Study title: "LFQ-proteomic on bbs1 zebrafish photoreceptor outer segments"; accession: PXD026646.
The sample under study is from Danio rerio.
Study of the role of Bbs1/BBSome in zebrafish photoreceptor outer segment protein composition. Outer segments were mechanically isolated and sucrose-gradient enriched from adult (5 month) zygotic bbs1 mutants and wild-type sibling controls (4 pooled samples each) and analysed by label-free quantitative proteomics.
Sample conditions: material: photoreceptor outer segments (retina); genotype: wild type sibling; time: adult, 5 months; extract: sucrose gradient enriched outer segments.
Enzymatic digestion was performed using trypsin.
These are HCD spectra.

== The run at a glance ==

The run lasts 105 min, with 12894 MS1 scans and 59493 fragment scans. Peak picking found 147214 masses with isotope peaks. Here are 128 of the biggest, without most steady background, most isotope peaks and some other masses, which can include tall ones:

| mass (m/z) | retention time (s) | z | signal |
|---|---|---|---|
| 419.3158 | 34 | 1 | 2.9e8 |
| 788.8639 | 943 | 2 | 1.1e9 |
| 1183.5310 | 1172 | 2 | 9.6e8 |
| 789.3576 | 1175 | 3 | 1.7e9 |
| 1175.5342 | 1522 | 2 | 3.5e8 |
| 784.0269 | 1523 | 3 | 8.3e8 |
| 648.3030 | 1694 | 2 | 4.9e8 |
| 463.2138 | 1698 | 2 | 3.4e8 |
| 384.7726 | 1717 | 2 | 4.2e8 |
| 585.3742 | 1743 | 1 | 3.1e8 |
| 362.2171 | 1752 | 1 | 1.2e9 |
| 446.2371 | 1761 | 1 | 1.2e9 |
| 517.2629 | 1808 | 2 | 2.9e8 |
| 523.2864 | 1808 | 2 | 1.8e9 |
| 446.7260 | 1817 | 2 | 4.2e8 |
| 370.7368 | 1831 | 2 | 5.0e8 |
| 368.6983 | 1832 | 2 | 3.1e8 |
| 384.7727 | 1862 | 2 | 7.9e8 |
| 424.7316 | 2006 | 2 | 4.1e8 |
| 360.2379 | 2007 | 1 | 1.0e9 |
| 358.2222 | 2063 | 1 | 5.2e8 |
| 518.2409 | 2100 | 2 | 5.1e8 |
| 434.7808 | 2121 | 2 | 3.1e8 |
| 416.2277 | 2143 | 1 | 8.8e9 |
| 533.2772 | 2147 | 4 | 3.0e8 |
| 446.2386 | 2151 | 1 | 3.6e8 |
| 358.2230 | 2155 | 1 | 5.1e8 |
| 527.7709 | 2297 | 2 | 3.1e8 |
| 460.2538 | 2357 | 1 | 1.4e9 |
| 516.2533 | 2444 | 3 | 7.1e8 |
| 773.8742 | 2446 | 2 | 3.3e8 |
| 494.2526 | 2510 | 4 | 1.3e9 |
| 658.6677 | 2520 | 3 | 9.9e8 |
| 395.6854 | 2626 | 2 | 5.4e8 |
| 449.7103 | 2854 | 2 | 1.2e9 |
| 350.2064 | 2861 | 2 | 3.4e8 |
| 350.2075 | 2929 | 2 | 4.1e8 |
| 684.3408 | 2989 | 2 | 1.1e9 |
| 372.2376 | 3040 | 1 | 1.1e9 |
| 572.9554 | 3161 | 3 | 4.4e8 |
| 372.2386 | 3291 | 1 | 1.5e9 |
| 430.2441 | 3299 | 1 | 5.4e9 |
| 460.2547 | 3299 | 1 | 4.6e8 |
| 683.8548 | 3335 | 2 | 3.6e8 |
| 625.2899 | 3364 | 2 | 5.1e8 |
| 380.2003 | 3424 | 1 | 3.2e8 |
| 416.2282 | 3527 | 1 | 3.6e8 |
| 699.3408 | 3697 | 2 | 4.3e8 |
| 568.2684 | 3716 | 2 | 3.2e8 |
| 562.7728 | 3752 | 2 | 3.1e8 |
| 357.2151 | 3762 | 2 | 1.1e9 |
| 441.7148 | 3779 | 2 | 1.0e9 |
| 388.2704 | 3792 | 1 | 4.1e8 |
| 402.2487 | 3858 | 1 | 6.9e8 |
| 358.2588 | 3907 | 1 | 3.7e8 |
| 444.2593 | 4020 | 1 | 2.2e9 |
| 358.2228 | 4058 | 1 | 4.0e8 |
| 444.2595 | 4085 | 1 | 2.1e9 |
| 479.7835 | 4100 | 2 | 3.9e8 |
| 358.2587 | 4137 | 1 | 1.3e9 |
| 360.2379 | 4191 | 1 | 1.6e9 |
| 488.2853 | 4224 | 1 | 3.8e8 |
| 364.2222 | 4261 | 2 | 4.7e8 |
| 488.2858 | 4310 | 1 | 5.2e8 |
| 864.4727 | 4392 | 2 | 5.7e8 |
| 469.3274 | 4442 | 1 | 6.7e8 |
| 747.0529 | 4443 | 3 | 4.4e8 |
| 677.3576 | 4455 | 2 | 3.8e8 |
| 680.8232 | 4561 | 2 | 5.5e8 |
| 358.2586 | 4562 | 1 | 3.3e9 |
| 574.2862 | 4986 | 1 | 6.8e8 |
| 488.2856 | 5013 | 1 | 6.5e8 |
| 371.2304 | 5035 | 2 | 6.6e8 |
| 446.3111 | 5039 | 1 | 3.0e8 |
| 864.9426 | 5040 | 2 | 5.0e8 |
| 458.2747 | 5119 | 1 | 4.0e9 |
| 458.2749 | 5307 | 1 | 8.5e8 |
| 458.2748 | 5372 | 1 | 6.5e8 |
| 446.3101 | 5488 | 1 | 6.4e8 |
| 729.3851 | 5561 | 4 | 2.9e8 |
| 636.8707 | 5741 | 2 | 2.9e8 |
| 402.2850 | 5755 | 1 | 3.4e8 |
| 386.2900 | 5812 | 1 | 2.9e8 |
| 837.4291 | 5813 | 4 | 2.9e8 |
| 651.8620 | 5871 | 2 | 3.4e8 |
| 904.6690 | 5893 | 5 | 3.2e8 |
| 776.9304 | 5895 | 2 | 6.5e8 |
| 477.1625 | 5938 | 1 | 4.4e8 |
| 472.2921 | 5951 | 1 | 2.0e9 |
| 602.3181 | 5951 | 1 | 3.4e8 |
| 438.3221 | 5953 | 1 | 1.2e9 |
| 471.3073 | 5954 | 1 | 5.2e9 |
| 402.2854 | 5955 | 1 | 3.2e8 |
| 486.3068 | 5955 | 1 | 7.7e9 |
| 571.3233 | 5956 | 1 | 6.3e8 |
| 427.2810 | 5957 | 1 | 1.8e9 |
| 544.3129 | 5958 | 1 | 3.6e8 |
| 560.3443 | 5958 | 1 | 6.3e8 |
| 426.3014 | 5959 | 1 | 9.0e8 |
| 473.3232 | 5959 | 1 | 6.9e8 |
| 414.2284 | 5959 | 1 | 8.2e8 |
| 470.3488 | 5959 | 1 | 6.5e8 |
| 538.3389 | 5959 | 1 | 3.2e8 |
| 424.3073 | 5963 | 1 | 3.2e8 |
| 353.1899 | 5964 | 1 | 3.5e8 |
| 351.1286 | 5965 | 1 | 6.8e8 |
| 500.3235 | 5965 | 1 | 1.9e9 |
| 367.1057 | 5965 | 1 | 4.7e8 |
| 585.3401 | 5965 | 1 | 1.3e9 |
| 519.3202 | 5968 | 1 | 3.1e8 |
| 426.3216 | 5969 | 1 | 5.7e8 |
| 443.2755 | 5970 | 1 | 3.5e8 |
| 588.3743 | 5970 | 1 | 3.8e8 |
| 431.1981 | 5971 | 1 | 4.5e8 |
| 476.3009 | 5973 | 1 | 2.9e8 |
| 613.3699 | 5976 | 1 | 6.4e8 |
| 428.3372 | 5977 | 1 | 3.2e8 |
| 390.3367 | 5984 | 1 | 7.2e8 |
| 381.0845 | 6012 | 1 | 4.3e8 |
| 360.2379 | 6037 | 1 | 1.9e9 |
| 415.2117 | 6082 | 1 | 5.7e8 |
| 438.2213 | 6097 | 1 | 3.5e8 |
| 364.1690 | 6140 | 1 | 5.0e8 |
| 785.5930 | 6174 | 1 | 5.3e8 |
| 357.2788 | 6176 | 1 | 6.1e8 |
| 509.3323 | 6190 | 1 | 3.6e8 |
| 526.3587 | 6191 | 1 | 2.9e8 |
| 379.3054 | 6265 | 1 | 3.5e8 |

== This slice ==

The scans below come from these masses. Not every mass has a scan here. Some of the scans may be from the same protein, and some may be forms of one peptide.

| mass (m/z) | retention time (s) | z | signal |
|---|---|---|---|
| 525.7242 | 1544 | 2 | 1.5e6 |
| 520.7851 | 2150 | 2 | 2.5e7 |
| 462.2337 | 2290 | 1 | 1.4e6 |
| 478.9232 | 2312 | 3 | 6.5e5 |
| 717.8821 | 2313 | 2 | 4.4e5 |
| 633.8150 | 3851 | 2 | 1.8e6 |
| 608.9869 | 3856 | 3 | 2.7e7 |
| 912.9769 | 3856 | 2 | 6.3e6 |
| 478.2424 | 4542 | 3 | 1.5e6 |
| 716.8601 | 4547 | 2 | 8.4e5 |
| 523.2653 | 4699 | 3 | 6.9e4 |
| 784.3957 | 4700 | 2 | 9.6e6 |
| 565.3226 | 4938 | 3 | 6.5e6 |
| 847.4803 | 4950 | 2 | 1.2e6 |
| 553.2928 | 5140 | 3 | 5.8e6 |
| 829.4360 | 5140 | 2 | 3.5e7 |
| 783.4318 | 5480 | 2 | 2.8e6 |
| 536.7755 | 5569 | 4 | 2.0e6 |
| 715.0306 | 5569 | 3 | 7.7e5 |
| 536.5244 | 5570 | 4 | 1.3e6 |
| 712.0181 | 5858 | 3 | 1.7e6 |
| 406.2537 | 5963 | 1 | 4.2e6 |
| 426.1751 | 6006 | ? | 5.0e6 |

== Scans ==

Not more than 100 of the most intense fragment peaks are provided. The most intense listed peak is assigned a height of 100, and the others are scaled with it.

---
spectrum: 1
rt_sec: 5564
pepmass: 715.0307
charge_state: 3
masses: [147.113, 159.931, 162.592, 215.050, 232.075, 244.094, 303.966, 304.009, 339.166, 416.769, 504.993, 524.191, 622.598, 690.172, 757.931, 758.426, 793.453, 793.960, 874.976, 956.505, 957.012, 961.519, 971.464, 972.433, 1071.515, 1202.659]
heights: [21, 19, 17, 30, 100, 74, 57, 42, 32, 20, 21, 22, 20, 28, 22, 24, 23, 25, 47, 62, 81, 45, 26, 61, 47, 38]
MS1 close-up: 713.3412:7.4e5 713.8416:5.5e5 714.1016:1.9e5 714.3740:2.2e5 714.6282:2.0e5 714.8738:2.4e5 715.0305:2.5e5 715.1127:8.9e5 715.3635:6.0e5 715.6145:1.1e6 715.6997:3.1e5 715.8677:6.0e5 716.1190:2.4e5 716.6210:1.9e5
Putative peptide: AC(+57.02)YYAAQIIQGLEHLHQK 90%
Fragment assignments: [(147.11, "y1"), (232.08, "b2"), (757.93, "y13^2"), (793.45, "y14^2"), (793.96, "y14^2+i"), (874.98, "y15^2"), (956.51, "y16^2"), (957.01, "y16^2+i"), (961.52, "y8"), (1202.66, "y10")]

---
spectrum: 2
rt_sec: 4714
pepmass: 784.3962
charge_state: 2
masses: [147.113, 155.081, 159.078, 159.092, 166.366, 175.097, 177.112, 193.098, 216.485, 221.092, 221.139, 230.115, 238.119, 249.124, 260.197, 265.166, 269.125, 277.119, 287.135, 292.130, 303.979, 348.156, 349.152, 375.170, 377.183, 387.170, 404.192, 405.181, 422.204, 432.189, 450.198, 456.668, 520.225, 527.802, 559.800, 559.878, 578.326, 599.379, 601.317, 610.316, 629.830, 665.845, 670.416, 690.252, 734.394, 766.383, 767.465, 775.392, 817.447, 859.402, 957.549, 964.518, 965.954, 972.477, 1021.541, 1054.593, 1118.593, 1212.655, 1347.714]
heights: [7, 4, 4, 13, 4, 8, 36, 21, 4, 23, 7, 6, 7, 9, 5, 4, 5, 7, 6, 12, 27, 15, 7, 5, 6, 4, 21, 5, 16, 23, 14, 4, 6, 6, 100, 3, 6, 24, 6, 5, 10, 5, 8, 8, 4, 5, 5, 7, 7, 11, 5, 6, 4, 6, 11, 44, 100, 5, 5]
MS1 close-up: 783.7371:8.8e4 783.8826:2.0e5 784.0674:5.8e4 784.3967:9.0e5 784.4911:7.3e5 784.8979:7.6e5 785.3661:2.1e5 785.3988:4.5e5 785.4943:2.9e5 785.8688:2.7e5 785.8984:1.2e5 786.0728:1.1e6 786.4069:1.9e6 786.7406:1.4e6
Putative peptide: GYAGTPGFM(+15.99)APELLK 99%
Fragment assignments: [(147.11, "y1"), (155.08, "internal-PG"), (159.08, "internal-GT"), (193.10, "a2"), (221.09, "b2"), (230.12, "internal-AGT"), (260.20, "y2"), (292.13, "b3"), (349.15, "b4"), (422.20, "a5"), (432.19, "b5-H2O"), (450.20, "b5"), (520.23, "internal-PGFM(+15.99)A"), (527.80, "y10-CH4SO^2"), (559.80, "y10^2"), (599.38, "y5"), (601.32, "y11-H2O^2"), (629.83, "y12-H2O^2"), (665.85, "y13-NH3^2"), (670.42, "y6"), (775.39, "precursor-H2O^2"), (817.45, "y7"), (964.52, "y8"), (1021.54, "y9"), (1054.59, "y10-CH4SO"), (1118.59, "y10"), (1347.71, "y13")]

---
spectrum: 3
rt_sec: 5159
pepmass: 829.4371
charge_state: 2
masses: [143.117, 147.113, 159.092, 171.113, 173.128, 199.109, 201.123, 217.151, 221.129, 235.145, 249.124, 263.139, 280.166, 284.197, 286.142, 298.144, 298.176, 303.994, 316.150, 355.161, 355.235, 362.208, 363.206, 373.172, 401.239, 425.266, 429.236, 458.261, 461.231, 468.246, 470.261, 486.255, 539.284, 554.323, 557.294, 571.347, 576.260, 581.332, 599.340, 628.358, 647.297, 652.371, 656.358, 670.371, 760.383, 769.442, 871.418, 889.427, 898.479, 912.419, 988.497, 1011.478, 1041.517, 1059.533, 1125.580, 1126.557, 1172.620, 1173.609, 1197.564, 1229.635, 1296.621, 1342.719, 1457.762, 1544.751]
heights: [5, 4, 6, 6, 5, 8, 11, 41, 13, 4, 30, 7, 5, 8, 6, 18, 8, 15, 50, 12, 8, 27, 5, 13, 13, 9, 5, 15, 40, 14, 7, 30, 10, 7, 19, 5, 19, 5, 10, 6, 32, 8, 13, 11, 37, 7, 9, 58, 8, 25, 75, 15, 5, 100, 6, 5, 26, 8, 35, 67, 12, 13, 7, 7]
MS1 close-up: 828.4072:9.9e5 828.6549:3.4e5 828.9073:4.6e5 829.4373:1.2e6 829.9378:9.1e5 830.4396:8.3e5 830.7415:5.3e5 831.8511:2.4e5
Putative peptide: ISDLGLAVELADGQEK 99%
Fragment assignments: [(143.12, "internal-LG-CO"), (147.11, "y1"), (171.11, "internal-LG"), (173.13, "a2"), (201.12, "b2"), (284.20, "internal-LGL"), (286.14, "internal-DLG"), (298.14, "b3-H2O"), (316.15, "b3"), (355.24, "internal-LGLA"), (373.17, "internal-SDLG"), (401.24, "a4"), (429.24, "b4"), (458.26, "a5"), (461.23, "y4"), (468.25, "b5-H2O"), (486.26, "b5"), (571.35, "a6"), (576.26, "y5"), (581.33, "b6-H2O"), (599.34, "b6"), (647.30, "y6"), (652.37, "b7-H2O"), (670.37, "b7"), (760.38, "y7"), (769.44, "b8"), (871.42, "y8-H2O"), (889.43, "y8"), (898.48, "b9"), (988.50, "y9"), (1041.52, "y10-H2O"), (1059.53, "y10"), (1172.62, "y11"), (1229.64, "y12"), (1342.72, "y13"), (1457.76, "y14"), (1544.75, "y15")]

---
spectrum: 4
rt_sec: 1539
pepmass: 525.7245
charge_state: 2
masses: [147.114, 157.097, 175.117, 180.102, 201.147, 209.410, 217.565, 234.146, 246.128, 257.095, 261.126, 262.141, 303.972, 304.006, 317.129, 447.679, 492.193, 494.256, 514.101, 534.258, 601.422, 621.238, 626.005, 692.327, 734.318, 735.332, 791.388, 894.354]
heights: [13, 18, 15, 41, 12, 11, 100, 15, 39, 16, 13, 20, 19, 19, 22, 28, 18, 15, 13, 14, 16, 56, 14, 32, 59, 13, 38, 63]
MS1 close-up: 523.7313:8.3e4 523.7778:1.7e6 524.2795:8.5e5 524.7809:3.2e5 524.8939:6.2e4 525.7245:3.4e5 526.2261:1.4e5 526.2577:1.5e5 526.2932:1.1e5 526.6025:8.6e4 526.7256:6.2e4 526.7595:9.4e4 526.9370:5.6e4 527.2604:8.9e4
Putative peptide: GVC(+57.02)LEDDDK 99%
Fragment assignments: [(147.11, "y1"), (157.10, "b2"), (262.14, "y2"), (317.13, "b3"), (447.68, "y7^2"), (492.19, "y4"), (621.24, "y5"), (734.32, "y6"), (894.35, "y7")]

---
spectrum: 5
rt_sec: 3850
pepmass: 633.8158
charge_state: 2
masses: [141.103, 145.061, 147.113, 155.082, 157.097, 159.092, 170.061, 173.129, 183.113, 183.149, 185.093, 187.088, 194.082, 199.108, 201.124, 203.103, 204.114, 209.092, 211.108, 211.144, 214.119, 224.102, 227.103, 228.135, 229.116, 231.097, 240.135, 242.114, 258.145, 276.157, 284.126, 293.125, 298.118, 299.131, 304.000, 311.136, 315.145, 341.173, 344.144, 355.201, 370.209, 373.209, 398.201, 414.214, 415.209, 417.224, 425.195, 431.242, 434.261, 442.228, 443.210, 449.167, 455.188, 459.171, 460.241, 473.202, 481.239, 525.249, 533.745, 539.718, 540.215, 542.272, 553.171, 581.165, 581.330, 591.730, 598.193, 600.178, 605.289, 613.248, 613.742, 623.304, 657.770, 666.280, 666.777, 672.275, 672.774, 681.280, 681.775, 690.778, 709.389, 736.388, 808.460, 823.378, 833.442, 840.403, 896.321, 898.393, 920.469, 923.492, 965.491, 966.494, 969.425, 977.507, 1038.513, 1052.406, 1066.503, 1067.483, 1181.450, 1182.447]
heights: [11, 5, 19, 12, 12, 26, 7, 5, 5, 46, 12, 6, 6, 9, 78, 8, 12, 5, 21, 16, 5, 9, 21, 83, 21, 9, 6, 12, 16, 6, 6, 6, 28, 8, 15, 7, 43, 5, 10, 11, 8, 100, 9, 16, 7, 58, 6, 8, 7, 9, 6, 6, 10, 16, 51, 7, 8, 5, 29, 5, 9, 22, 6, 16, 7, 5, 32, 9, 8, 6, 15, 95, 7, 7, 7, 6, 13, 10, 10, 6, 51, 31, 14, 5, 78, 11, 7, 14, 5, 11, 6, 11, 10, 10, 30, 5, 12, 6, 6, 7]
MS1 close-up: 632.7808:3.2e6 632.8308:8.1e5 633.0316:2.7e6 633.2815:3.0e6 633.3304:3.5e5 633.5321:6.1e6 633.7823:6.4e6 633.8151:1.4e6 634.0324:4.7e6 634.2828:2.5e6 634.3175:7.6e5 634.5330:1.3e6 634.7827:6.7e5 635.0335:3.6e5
Putative peptide: DLDDVGAFSTVK 50% or DIDDVGAFSTVK 50%
Fragment assignments (best match): [(147.11, "y1"), (201.12, "a2"), (211.11, "b2-H2O"), (229.12, "b2"), (344.14, "b3"), (355.20, "y7^2"), (434.26, "y4"), (459.17, "b4"), (581.33, "y5"), (709.39, "y7"), (808.46, "y8"), (923.49, "y9"), (1038.51, "y10")]

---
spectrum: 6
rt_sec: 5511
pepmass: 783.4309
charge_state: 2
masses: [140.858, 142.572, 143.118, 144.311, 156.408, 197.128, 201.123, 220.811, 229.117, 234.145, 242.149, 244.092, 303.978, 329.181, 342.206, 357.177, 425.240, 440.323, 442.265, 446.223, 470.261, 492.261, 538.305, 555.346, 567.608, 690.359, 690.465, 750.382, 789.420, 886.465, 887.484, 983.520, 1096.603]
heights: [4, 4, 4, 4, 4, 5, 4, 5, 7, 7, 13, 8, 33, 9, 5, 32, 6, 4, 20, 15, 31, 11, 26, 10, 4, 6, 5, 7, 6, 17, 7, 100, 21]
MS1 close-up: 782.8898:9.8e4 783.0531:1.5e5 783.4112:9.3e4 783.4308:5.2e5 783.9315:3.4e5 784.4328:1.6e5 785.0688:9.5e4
Putative peptide: LDAGILPPPFVPDSK 99%
Fragment assignments: [(197.13, "internal-VP"), (201.12, "a2"), (229.12, "b2"), (234.15, "y2"), (242.15, "internal-AGI"), (244.09, "internal-DAG"), (329.18, "a4"), (357.18, "b4"), (442.27, "a5"), (446.22, "y4"), (470.26, "b5"), (492.26, "y9^2"), (538.31, "internal-PPPFV"), (789.42, "y7"), (886.47, "y8"), (983.52, "y9"), (1096.60, "y10")]

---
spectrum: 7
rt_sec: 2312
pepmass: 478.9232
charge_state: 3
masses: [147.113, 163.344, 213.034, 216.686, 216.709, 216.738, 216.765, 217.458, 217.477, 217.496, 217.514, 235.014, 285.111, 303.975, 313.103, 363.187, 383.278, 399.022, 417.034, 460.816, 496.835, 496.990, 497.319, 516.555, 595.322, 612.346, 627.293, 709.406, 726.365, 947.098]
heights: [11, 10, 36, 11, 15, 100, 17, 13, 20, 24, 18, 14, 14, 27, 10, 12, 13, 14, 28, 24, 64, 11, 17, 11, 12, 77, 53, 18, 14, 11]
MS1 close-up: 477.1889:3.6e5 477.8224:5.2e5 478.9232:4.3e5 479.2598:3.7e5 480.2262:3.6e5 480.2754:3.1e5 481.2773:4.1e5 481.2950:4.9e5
Putative peptide: RILNDPVTYSEK 99%
Fragment assignments: [(147.11, "y1"), (363.19, "y3"), (383.28, "b3"), (497.32, "b4"), (595.32, "b5-NH3"), (612.35, "b5"), (627.29, "y5"), (709.41, "b6"), (726.37, "y6")]

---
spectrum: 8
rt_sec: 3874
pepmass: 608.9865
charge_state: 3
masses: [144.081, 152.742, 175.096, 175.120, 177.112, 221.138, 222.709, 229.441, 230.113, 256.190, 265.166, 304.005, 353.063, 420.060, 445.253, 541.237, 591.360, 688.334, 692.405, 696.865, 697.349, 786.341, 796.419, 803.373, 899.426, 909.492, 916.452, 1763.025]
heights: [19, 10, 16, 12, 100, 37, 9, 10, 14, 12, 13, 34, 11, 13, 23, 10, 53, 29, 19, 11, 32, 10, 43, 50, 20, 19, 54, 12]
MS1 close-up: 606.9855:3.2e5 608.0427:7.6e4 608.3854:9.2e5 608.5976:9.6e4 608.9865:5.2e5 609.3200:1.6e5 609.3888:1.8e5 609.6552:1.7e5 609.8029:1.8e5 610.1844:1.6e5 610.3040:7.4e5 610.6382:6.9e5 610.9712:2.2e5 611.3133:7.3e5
Putative peptide: DLKPENVLLDNEGNVR 90%
Fragment assignments: [(175.12, "y1"), (445.25, "y4"), (688.33, "y6"), (697.35, "b6"), (786.34, "y7-NH3"), (796.42, "b7"), (803.37, "y7"), (899.43, "y8-NH3"), (909.49, "b8"), (916.45, "y8")]

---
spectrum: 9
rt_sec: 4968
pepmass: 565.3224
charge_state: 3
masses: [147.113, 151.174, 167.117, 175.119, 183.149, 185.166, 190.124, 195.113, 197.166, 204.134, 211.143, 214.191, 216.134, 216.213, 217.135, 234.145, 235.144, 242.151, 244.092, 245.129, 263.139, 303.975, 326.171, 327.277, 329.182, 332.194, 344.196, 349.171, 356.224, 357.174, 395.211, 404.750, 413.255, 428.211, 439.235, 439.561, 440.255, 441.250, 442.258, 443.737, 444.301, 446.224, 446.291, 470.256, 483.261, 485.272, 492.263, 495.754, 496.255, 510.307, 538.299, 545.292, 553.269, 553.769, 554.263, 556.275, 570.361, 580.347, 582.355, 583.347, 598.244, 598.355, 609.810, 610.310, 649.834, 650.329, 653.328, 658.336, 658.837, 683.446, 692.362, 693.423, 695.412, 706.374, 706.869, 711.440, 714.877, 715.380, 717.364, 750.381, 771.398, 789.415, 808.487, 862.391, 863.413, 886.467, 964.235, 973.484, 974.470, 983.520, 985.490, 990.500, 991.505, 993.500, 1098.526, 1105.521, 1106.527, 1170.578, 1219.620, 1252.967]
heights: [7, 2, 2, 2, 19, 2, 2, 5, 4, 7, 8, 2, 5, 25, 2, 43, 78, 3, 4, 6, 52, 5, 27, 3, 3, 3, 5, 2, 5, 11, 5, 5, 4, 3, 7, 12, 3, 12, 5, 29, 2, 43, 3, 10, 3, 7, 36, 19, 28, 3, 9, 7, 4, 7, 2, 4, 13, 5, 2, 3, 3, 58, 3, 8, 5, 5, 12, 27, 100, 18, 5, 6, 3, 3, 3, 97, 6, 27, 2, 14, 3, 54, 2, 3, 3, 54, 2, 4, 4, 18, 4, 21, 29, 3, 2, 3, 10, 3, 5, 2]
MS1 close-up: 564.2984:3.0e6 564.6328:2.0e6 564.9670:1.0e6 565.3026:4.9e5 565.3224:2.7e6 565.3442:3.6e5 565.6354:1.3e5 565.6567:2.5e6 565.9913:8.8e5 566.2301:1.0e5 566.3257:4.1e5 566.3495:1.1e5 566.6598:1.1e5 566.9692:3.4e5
Against scan 6, the neutral mass is about 128.10 Da heavier. Shared peaks include scan 6's y2, y4, y7, y8, y9 and y9^2. Shifted by that mass: scan 6's b4 to 485.27 (b5 here), b5 to 598.36 (b6 here).
Putative peptide: KLDAGILPPPFVPDSK 99%
Fragment assignments: [(147.11, "y1"), (214.19, "a2"), (216.13, "y2-H2O"), (234.15, "y2"), (242.15, "internal-AGI"), (244.09, "internal-DAG"), (344.20, "internal-PFV"), (349.17, "y3"), (356.22, "b7^2"), (357.17, "internal-LDAG"), (395.21, "y7^2"), (404.75, "b8^2"), (428.21, "y4-H2O"), (439.24, "internal-PPPF"), (441.25, "internal-PPFV"), (443.74, "y8^2"), (446.22, "y4"), (483.26, "y9-H2O^2"), (485.27, "b5"), (492.26, "y9^2"), (538.30, "internal-PPPFV"), (545.29, "y5"), (556.28, "internal-PFVPD"), (570.36, "a6"), (580.35, "b6-H2O"), (598.36, "b6"), (653.33, "internal-PPFVPD"), (683.45, "a7"), (692.36, "y6"), (693.42, "b7-H2O"), (711.44, "b7"), (771.40, "y7-H2O"), (789.42, "y7"), (808.49, "b8"), (886.47, "y8"), (983.52, "y9")]

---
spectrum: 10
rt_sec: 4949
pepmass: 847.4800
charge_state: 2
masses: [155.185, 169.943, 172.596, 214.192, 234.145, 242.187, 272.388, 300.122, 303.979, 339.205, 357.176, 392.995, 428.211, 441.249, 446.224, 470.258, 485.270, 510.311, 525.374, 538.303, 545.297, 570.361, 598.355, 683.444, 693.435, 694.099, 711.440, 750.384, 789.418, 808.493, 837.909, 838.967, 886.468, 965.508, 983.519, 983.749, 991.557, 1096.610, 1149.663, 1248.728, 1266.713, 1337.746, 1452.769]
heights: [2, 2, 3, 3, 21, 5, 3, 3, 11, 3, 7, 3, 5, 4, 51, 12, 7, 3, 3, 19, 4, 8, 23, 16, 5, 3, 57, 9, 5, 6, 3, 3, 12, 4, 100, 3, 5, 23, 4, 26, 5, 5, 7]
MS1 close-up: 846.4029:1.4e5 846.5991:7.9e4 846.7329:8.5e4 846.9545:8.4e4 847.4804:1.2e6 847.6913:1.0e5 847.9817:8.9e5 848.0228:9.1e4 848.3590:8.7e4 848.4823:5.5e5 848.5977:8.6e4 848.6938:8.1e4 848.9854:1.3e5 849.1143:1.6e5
The same neutral mass as scan 9, at another charge and at about the same time. Shared peaks include that scan's b7, b8, y2, y4, y5, y7, y8 and y9.
Putative peptide: KLDAGILPPPFVPDSK 99%
Fragment assignments: [(214.19, "a2"), (234.15, "y2"), (242.19, "b2"), (339.21, "b3-H2O"), (357.18, "internal-LDAG"), (428.21, "y4-H2O"), (441.25, "internal-PPFV"), (446.22, "y4"), (485.27, "b5"), (538.30, "internal-PPPFV"), (545.30, "y5"), (570.36, "a6"), (598.36, "b6"), (683.44, "a7"), (693.44, "b7-H2O"), (711.44, "b7"), (789.42, "y7"), (808.49, "b8"), (838.97, "precursor-NH3^2"), (886.47, "y8"), (965.51, "y9-H2O"), (983.52, "y9"), (1096.61, "y10"), (1149.66, "b11"), (1248.73, "b12"), (1266.71, "y12"), (1337.75, "y13"), (1452.77, "y14")]

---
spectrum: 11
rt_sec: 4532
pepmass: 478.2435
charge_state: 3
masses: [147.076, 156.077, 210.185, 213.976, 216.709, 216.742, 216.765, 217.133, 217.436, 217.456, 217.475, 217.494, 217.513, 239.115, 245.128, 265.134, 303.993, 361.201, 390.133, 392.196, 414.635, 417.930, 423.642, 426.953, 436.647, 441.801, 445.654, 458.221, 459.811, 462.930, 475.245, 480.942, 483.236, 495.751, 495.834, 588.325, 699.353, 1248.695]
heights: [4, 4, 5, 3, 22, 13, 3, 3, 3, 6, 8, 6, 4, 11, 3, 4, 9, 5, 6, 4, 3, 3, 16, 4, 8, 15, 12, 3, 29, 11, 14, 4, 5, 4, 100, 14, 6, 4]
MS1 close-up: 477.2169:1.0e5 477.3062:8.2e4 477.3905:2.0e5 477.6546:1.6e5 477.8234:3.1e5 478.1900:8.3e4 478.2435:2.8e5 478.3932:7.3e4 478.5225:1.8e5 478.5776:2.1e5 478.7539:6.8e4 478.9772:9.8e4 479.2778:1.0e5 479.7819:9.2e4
Putative peptide: THPFFSQLNWR 90%
Fragment assignments: [(239.12, "b2"), (361.20, "y2"), (458.22, "y3-NH3"), (475.25, "y3"), (483.24, "b4"), (588.33, "y4"), (699.35, "y5-NH3")]

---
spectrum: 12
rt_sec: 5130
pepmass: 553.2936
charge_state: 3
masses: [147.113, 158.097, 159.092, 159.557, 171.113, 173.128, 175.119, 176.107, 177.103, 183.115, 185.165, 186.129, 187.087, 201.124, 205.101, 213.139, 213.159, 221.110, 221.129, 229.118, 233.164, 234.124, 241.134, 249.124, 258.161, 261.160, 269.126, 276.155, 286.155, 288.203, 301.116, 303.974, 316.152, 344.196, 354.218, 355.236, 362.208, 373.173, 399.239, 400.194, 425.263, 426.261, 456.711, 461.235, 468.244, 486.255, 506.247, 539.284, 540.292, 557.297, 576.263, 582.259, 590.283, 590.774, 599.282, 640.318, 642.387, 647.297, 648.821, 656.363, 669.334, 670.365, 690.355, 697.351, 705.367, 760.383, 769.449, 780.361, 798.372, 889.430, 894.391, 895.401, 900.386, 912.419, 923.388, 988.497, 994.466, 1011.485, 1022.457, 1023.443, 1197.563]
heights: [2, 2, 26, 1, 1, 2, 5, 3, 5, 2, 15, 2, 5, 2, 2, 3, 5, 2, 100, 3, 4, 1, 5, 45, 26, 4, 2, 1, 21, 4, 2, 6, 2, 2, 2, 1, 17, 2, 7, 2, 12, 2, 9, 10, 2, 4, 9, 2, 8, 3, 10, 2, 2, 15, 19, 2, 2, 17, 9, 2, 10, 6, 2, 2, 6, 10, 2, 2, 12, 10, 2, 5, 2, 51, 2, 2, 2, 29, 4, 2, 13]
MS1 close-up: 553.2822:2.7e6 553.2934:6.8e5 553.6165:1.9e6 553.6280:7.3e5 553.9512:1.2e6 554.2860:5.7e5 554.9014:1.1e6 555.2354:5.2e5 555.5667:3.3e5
The same neutral mass as scan 3, in a different charge state and at about the same time. The peaks in common include that scan's b8, y1, y4, y5, y6, y7, y8 and y9.
Putative peptide: ISDLGLAVELADGQEK 90%
Fragment assignments: [(147.11, "y1"), (173.13, "a2"), (183.12, "b2-H2O"), (201.12, "b2"), (276.16, "y2"), (316.15, "b3"), (461.24, "y4"), (468.24, "b5-H2O"), (486.26, "b5"), (576.26, "y5"), (642.39, "a7"), (647.30, "y6"), (670.37, "b7"), (760.38, "y7"), (769.45, "b8"), (889.43, "y8"), (988.50, "y9")]
Likely interfering peptide: TFLVWVNEEDHLR, charge 3, m/z 553.28; its peaks: y1 175.12, b2 249.12, y2 288.20, b3 362.21, y3 425.26, y4 540.29, y5 669.33, y6 798.37, y7 912.42, y8 1011.49, y9 1197.56

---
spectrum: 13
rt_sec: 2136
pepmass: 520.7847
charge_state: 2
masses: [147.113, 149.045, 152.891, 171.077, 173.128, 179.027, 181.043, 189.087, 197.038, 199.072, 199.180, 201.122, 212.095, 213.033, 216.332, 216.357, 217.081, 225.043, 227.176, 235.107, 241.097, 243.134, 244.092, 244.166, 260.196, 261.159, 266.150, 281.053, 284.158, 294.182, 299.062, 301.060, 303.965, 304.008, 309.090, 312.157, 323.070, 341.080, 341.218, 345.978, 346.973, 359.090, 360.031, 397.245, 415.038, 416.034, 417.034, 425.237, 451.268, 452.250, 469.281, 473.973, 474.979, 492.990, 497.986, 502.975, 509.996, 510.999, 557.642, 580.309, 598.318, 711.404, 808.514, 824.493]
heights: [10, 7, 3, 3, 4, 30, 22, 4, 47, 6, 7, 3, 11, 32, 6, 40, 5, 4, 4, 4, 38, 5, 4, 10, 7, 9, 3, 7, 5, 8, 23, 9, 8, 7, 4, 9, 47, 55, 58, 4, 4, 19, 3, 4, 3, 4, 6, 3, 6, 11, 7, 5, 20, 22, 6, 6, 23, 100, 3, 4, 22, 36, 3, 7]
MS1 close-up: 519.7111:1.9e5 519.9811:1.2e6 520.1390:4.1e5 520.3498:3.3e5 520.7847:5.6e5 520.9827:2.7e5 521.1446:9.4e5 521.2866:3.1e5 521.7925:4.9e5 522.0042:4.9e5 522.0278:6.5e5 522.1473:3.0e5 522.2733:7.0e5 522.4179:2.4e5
Putative peptide: ESILEQPPK 99%
Fragment assignments: [(147.11, "y1"), (189.09, "a2"), (199.07, "b2-H2O"), (217.08, "b2"), (244.17, "y2"), (312.16, "b3-H2O"), (341.22, "y3"), (425.24, "b4-H2O"), (451.27, "y4-H2O"), (452.25, "y4-NH3"), (469.28, "y4"), (580.31, "y5-H2O"), (598.32, "y5"), (711.40, "y6"), (824.49, "y7")]

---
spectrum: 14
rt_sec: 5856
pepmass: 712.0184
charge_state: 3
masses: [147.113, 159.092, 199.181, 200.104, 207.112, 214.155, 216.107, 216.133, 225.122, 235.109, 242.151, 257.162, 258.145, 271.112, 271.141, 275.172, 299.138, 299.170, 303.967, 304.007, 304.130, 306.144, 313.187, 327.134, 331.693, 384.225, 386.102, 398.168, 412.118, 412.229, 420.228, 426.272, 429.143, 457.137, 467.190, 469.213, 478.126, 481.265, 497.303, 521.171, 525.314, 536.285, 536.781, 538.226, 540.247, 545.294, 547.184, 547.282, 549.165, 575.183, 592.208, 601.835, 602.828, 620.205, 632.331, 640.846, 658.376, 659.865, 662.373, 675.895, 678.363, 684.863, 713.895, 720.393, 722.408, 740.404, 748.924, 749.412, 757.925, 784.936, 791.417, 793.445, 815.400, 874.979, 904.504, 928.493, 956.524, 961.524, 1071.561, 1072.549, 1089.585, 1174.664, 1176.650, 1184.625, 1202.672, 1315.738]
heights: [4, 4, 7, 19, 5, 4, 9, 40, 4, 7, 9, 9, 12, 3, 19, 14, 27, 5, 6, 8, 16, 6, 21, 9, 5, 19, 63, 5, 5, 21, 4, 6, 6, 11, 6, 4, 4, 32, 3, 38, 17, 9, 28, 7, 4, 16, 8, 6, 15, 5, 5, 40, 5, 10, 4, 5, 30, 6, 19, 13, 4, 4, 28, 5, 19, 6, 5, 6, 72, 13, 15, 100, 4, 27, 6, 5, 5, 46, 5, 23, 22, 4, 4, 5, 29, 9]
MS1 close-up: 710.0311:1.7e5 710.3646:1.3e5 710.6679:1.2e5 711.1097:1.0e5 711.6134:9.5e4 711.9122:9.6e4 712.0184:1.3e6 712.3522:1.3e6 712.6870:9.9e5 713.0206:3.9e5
Compared with scan 1, the neutral mass is about 9.04 Da lighter. Shared peaks include that scan's y1, y8, y10, y13^2, y14^2 and y15^2.
Putative peptide: AC(+47.98)YYAAQIIQGLEHLHQK 85%
Fragment assignments: [(147.11, "y1"), (200.10, "internal-AQ"), (207.11, "internal-YA-CO"), (214.16, "internal-QI-CO"), (235.11, "internal-YA"), (242.15, "internal-QI"), (257.16, "y2-H2O"), (258.15, "y2-NH3"), (271.14, "internal-AAQ"), (275.17, "y2"), (299.14, "internal-YY-CO"), (299.17, "internal-IQG"), (306.14, "internal-YAA"), (313.19, "internal-AQI"), (327.13, "internal-YY"), (331.69, "y5^2"), (384.23, "internal-AAQI"), (386.10, "b3"), (398.17, "internal-YYA"), (412.23, "y3"), (426.27, "internal-AQII"), (478.13, "internal-C(+47.98)YY"), (481.27, "y8^2"), (521.17, "a4"), (525.31, "y4"), (536.29, "y9-H2O^2"), (536.78, "y9-NH3^2"), (545.29, "y9^2"), (549.17, "b4"), (592.21, "a5"), (601.84, "y10^2"), (620.21, "b5"), (658.38, "y11^2"), (662.37, "y5"), (713.90, "y12-NH3^2"), (722.41, "y12^2"), (748.92, "y13-H2O^2"), (749.41, "y13-NH3^2"), (757.93, "y13^2"), (784.94, "y14-NH3^2"), (791.42, "y6"), (793.45, "y14^2"), (874.98, "y15^2"), (904.50, "y7"), (961.52, "y8"), (1071.56, "y9-H2O"), (1072.55, "y9-NH3"), (1089.59, "y9"), (1202.67, "y10"), (1315.74, "y11")]

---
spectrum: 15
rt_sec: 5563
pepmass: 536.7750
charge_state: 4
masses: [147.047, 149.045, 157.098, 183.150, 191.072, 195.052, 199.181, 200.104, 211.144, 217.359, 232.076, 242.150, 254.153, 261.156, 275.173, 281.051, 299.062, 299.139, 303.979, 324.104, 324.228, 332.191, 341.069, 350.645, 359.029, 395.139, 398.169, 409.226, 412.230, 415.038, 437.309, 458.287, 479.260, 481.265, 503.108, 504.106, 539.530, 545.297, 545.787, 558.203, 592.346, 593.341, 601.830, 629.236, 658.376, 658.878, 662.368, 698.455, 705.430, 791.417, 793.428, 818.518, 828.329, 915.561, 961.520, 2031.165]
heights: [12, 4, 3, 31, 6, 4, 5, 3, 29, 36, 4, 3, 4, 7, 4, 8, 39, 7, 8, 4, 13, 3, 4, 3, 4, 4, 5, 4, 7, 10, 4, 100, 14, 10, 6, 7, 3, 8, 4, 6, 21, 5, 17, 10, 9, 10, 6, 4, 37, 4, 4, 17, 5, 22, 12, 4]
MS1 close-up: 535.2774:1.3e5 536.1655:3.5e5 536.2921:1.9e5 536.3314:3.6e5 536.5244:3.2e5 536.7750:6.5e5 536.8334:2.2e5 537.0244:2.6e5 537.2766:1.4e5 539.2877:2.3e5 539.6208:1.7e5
Putative peptide: AC(+57.02)YYAAQIIQGLEHLHQK isolated at M+1 99%
Fragment assignments: [(232.08, "b2"), (275.17, "y2"), (395.14, "b3"), (412.23, "y3"), (481.27, "y8^2"), (545.30, "y9^2"), (558.20, "b4"), (601.83, "y10^2"), (629.24, "b5"), (658.38, "y11^2"), (658.88, "y11^2+i"), (662.37, "y5"), (791.42, "y6"), (828.33, "b7"), (961.52, "y8")]

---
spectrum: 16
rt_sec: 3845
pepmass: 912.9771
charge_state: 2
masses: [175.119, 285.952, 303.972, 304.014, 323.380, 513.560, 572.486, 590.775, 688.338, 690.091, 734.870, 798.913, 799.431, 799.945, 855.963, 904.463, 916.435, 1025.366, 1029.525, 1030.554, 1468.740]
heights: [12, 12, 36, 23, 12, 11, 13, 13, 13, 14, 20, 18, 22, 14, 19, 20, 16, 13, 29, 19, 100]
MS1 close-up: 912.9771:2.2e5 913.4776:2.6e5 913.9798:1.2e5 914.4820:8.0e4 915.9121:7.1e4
Same neutral mass as scan 8, at another charge and at about the same time. Recurring here: scan 8's y1, y6 and y8.
Putative peptide: DLKPENVLLDNEGNVR 90%
Fragment assignments: [(175.12, "y1"), (688.34, "y6"), (734.87, "y13^2"), (798.91, "y14^2"), (904.46, "precursor-NH3^2"), (916.44, "y8"), (1029.53, "y9"), (1468.74, "y13")]

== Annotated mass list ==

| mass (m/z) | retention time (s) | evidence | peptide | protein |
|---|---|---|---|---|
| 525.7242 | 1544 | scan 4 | GVC(+57.02)LEDDDK | grk1a |
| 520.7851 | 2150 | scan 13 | ESILEQPPK | grk1a |
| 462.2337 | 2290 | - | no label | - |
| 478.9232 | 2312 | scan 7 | RILNDPVTYSEK | grk1a |
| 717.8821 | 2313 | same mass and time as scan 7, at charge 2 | RILNDPVTYSEK | grk1a |
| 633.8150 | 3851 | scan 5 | DLDDVGAFSTVK (I or L uncertain) | grk1a |
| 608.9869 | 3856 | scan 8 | DLKPENVLLDNEGNVR | grk1a |
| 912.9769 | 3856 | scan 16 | DLKPENVLLDNEGNVR | grk1a |
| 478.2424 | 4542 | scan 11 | THPFFSQLNWR | grk1a |
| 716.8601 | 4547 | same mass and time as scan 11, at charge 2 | THPFFSQLNWR | grk1a |
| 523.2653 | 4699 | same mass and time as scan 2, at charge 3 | GYAGTPGFM(+15.99)APELLK | grk1a |
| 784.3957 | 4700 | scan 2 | GYAGTPGFM(+15.99)APELLK | grk1a |
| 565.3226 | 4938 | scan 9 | KLDAGILPPPFVPDSK | grk1a |
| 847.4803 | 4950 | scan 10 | KLDAGILPPPFVPDSK | grk1a |
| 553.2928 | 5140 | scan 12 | ISDLGLAVELADGQEK | grk1a |
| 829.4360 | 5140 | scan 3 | ISDLGLAVELADGQEK | grk1a |
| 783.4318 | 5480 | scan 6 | LDAGILPPPFVPDSK | grk1a |
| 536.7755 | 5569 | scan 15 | AC(+57.02)YYAAQIIQGLEHLHQK isolated at M+1 | grk1a |
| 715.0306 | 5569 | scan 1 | AC(+57.02)YYAAQIIQGLEHLHQK | grk1a |
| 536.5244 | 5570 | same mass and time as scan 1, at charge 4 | AC(+57.02)YYAAQIIQGLEHLHQK | grk1a |
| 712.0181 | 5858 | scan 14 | AC(+47.98)YYAAQIIQGLEHLHQK | grk1a |
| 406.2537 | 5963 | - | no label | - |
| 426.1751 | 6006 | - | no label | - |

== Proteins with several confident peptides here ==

- Scans 1, 2, 3, 4, 5, 6, 7, 8, 9, 10, 11, 12, 13, 14, 15 and 16: 11 peptides of G protein-coupled receptor kinase (grk1a, Q1XHM0). These scans cover residues 295-312, 318-349, 352-366, 408-419, 452-478, 484-504 and 548-556 of its 563 residues.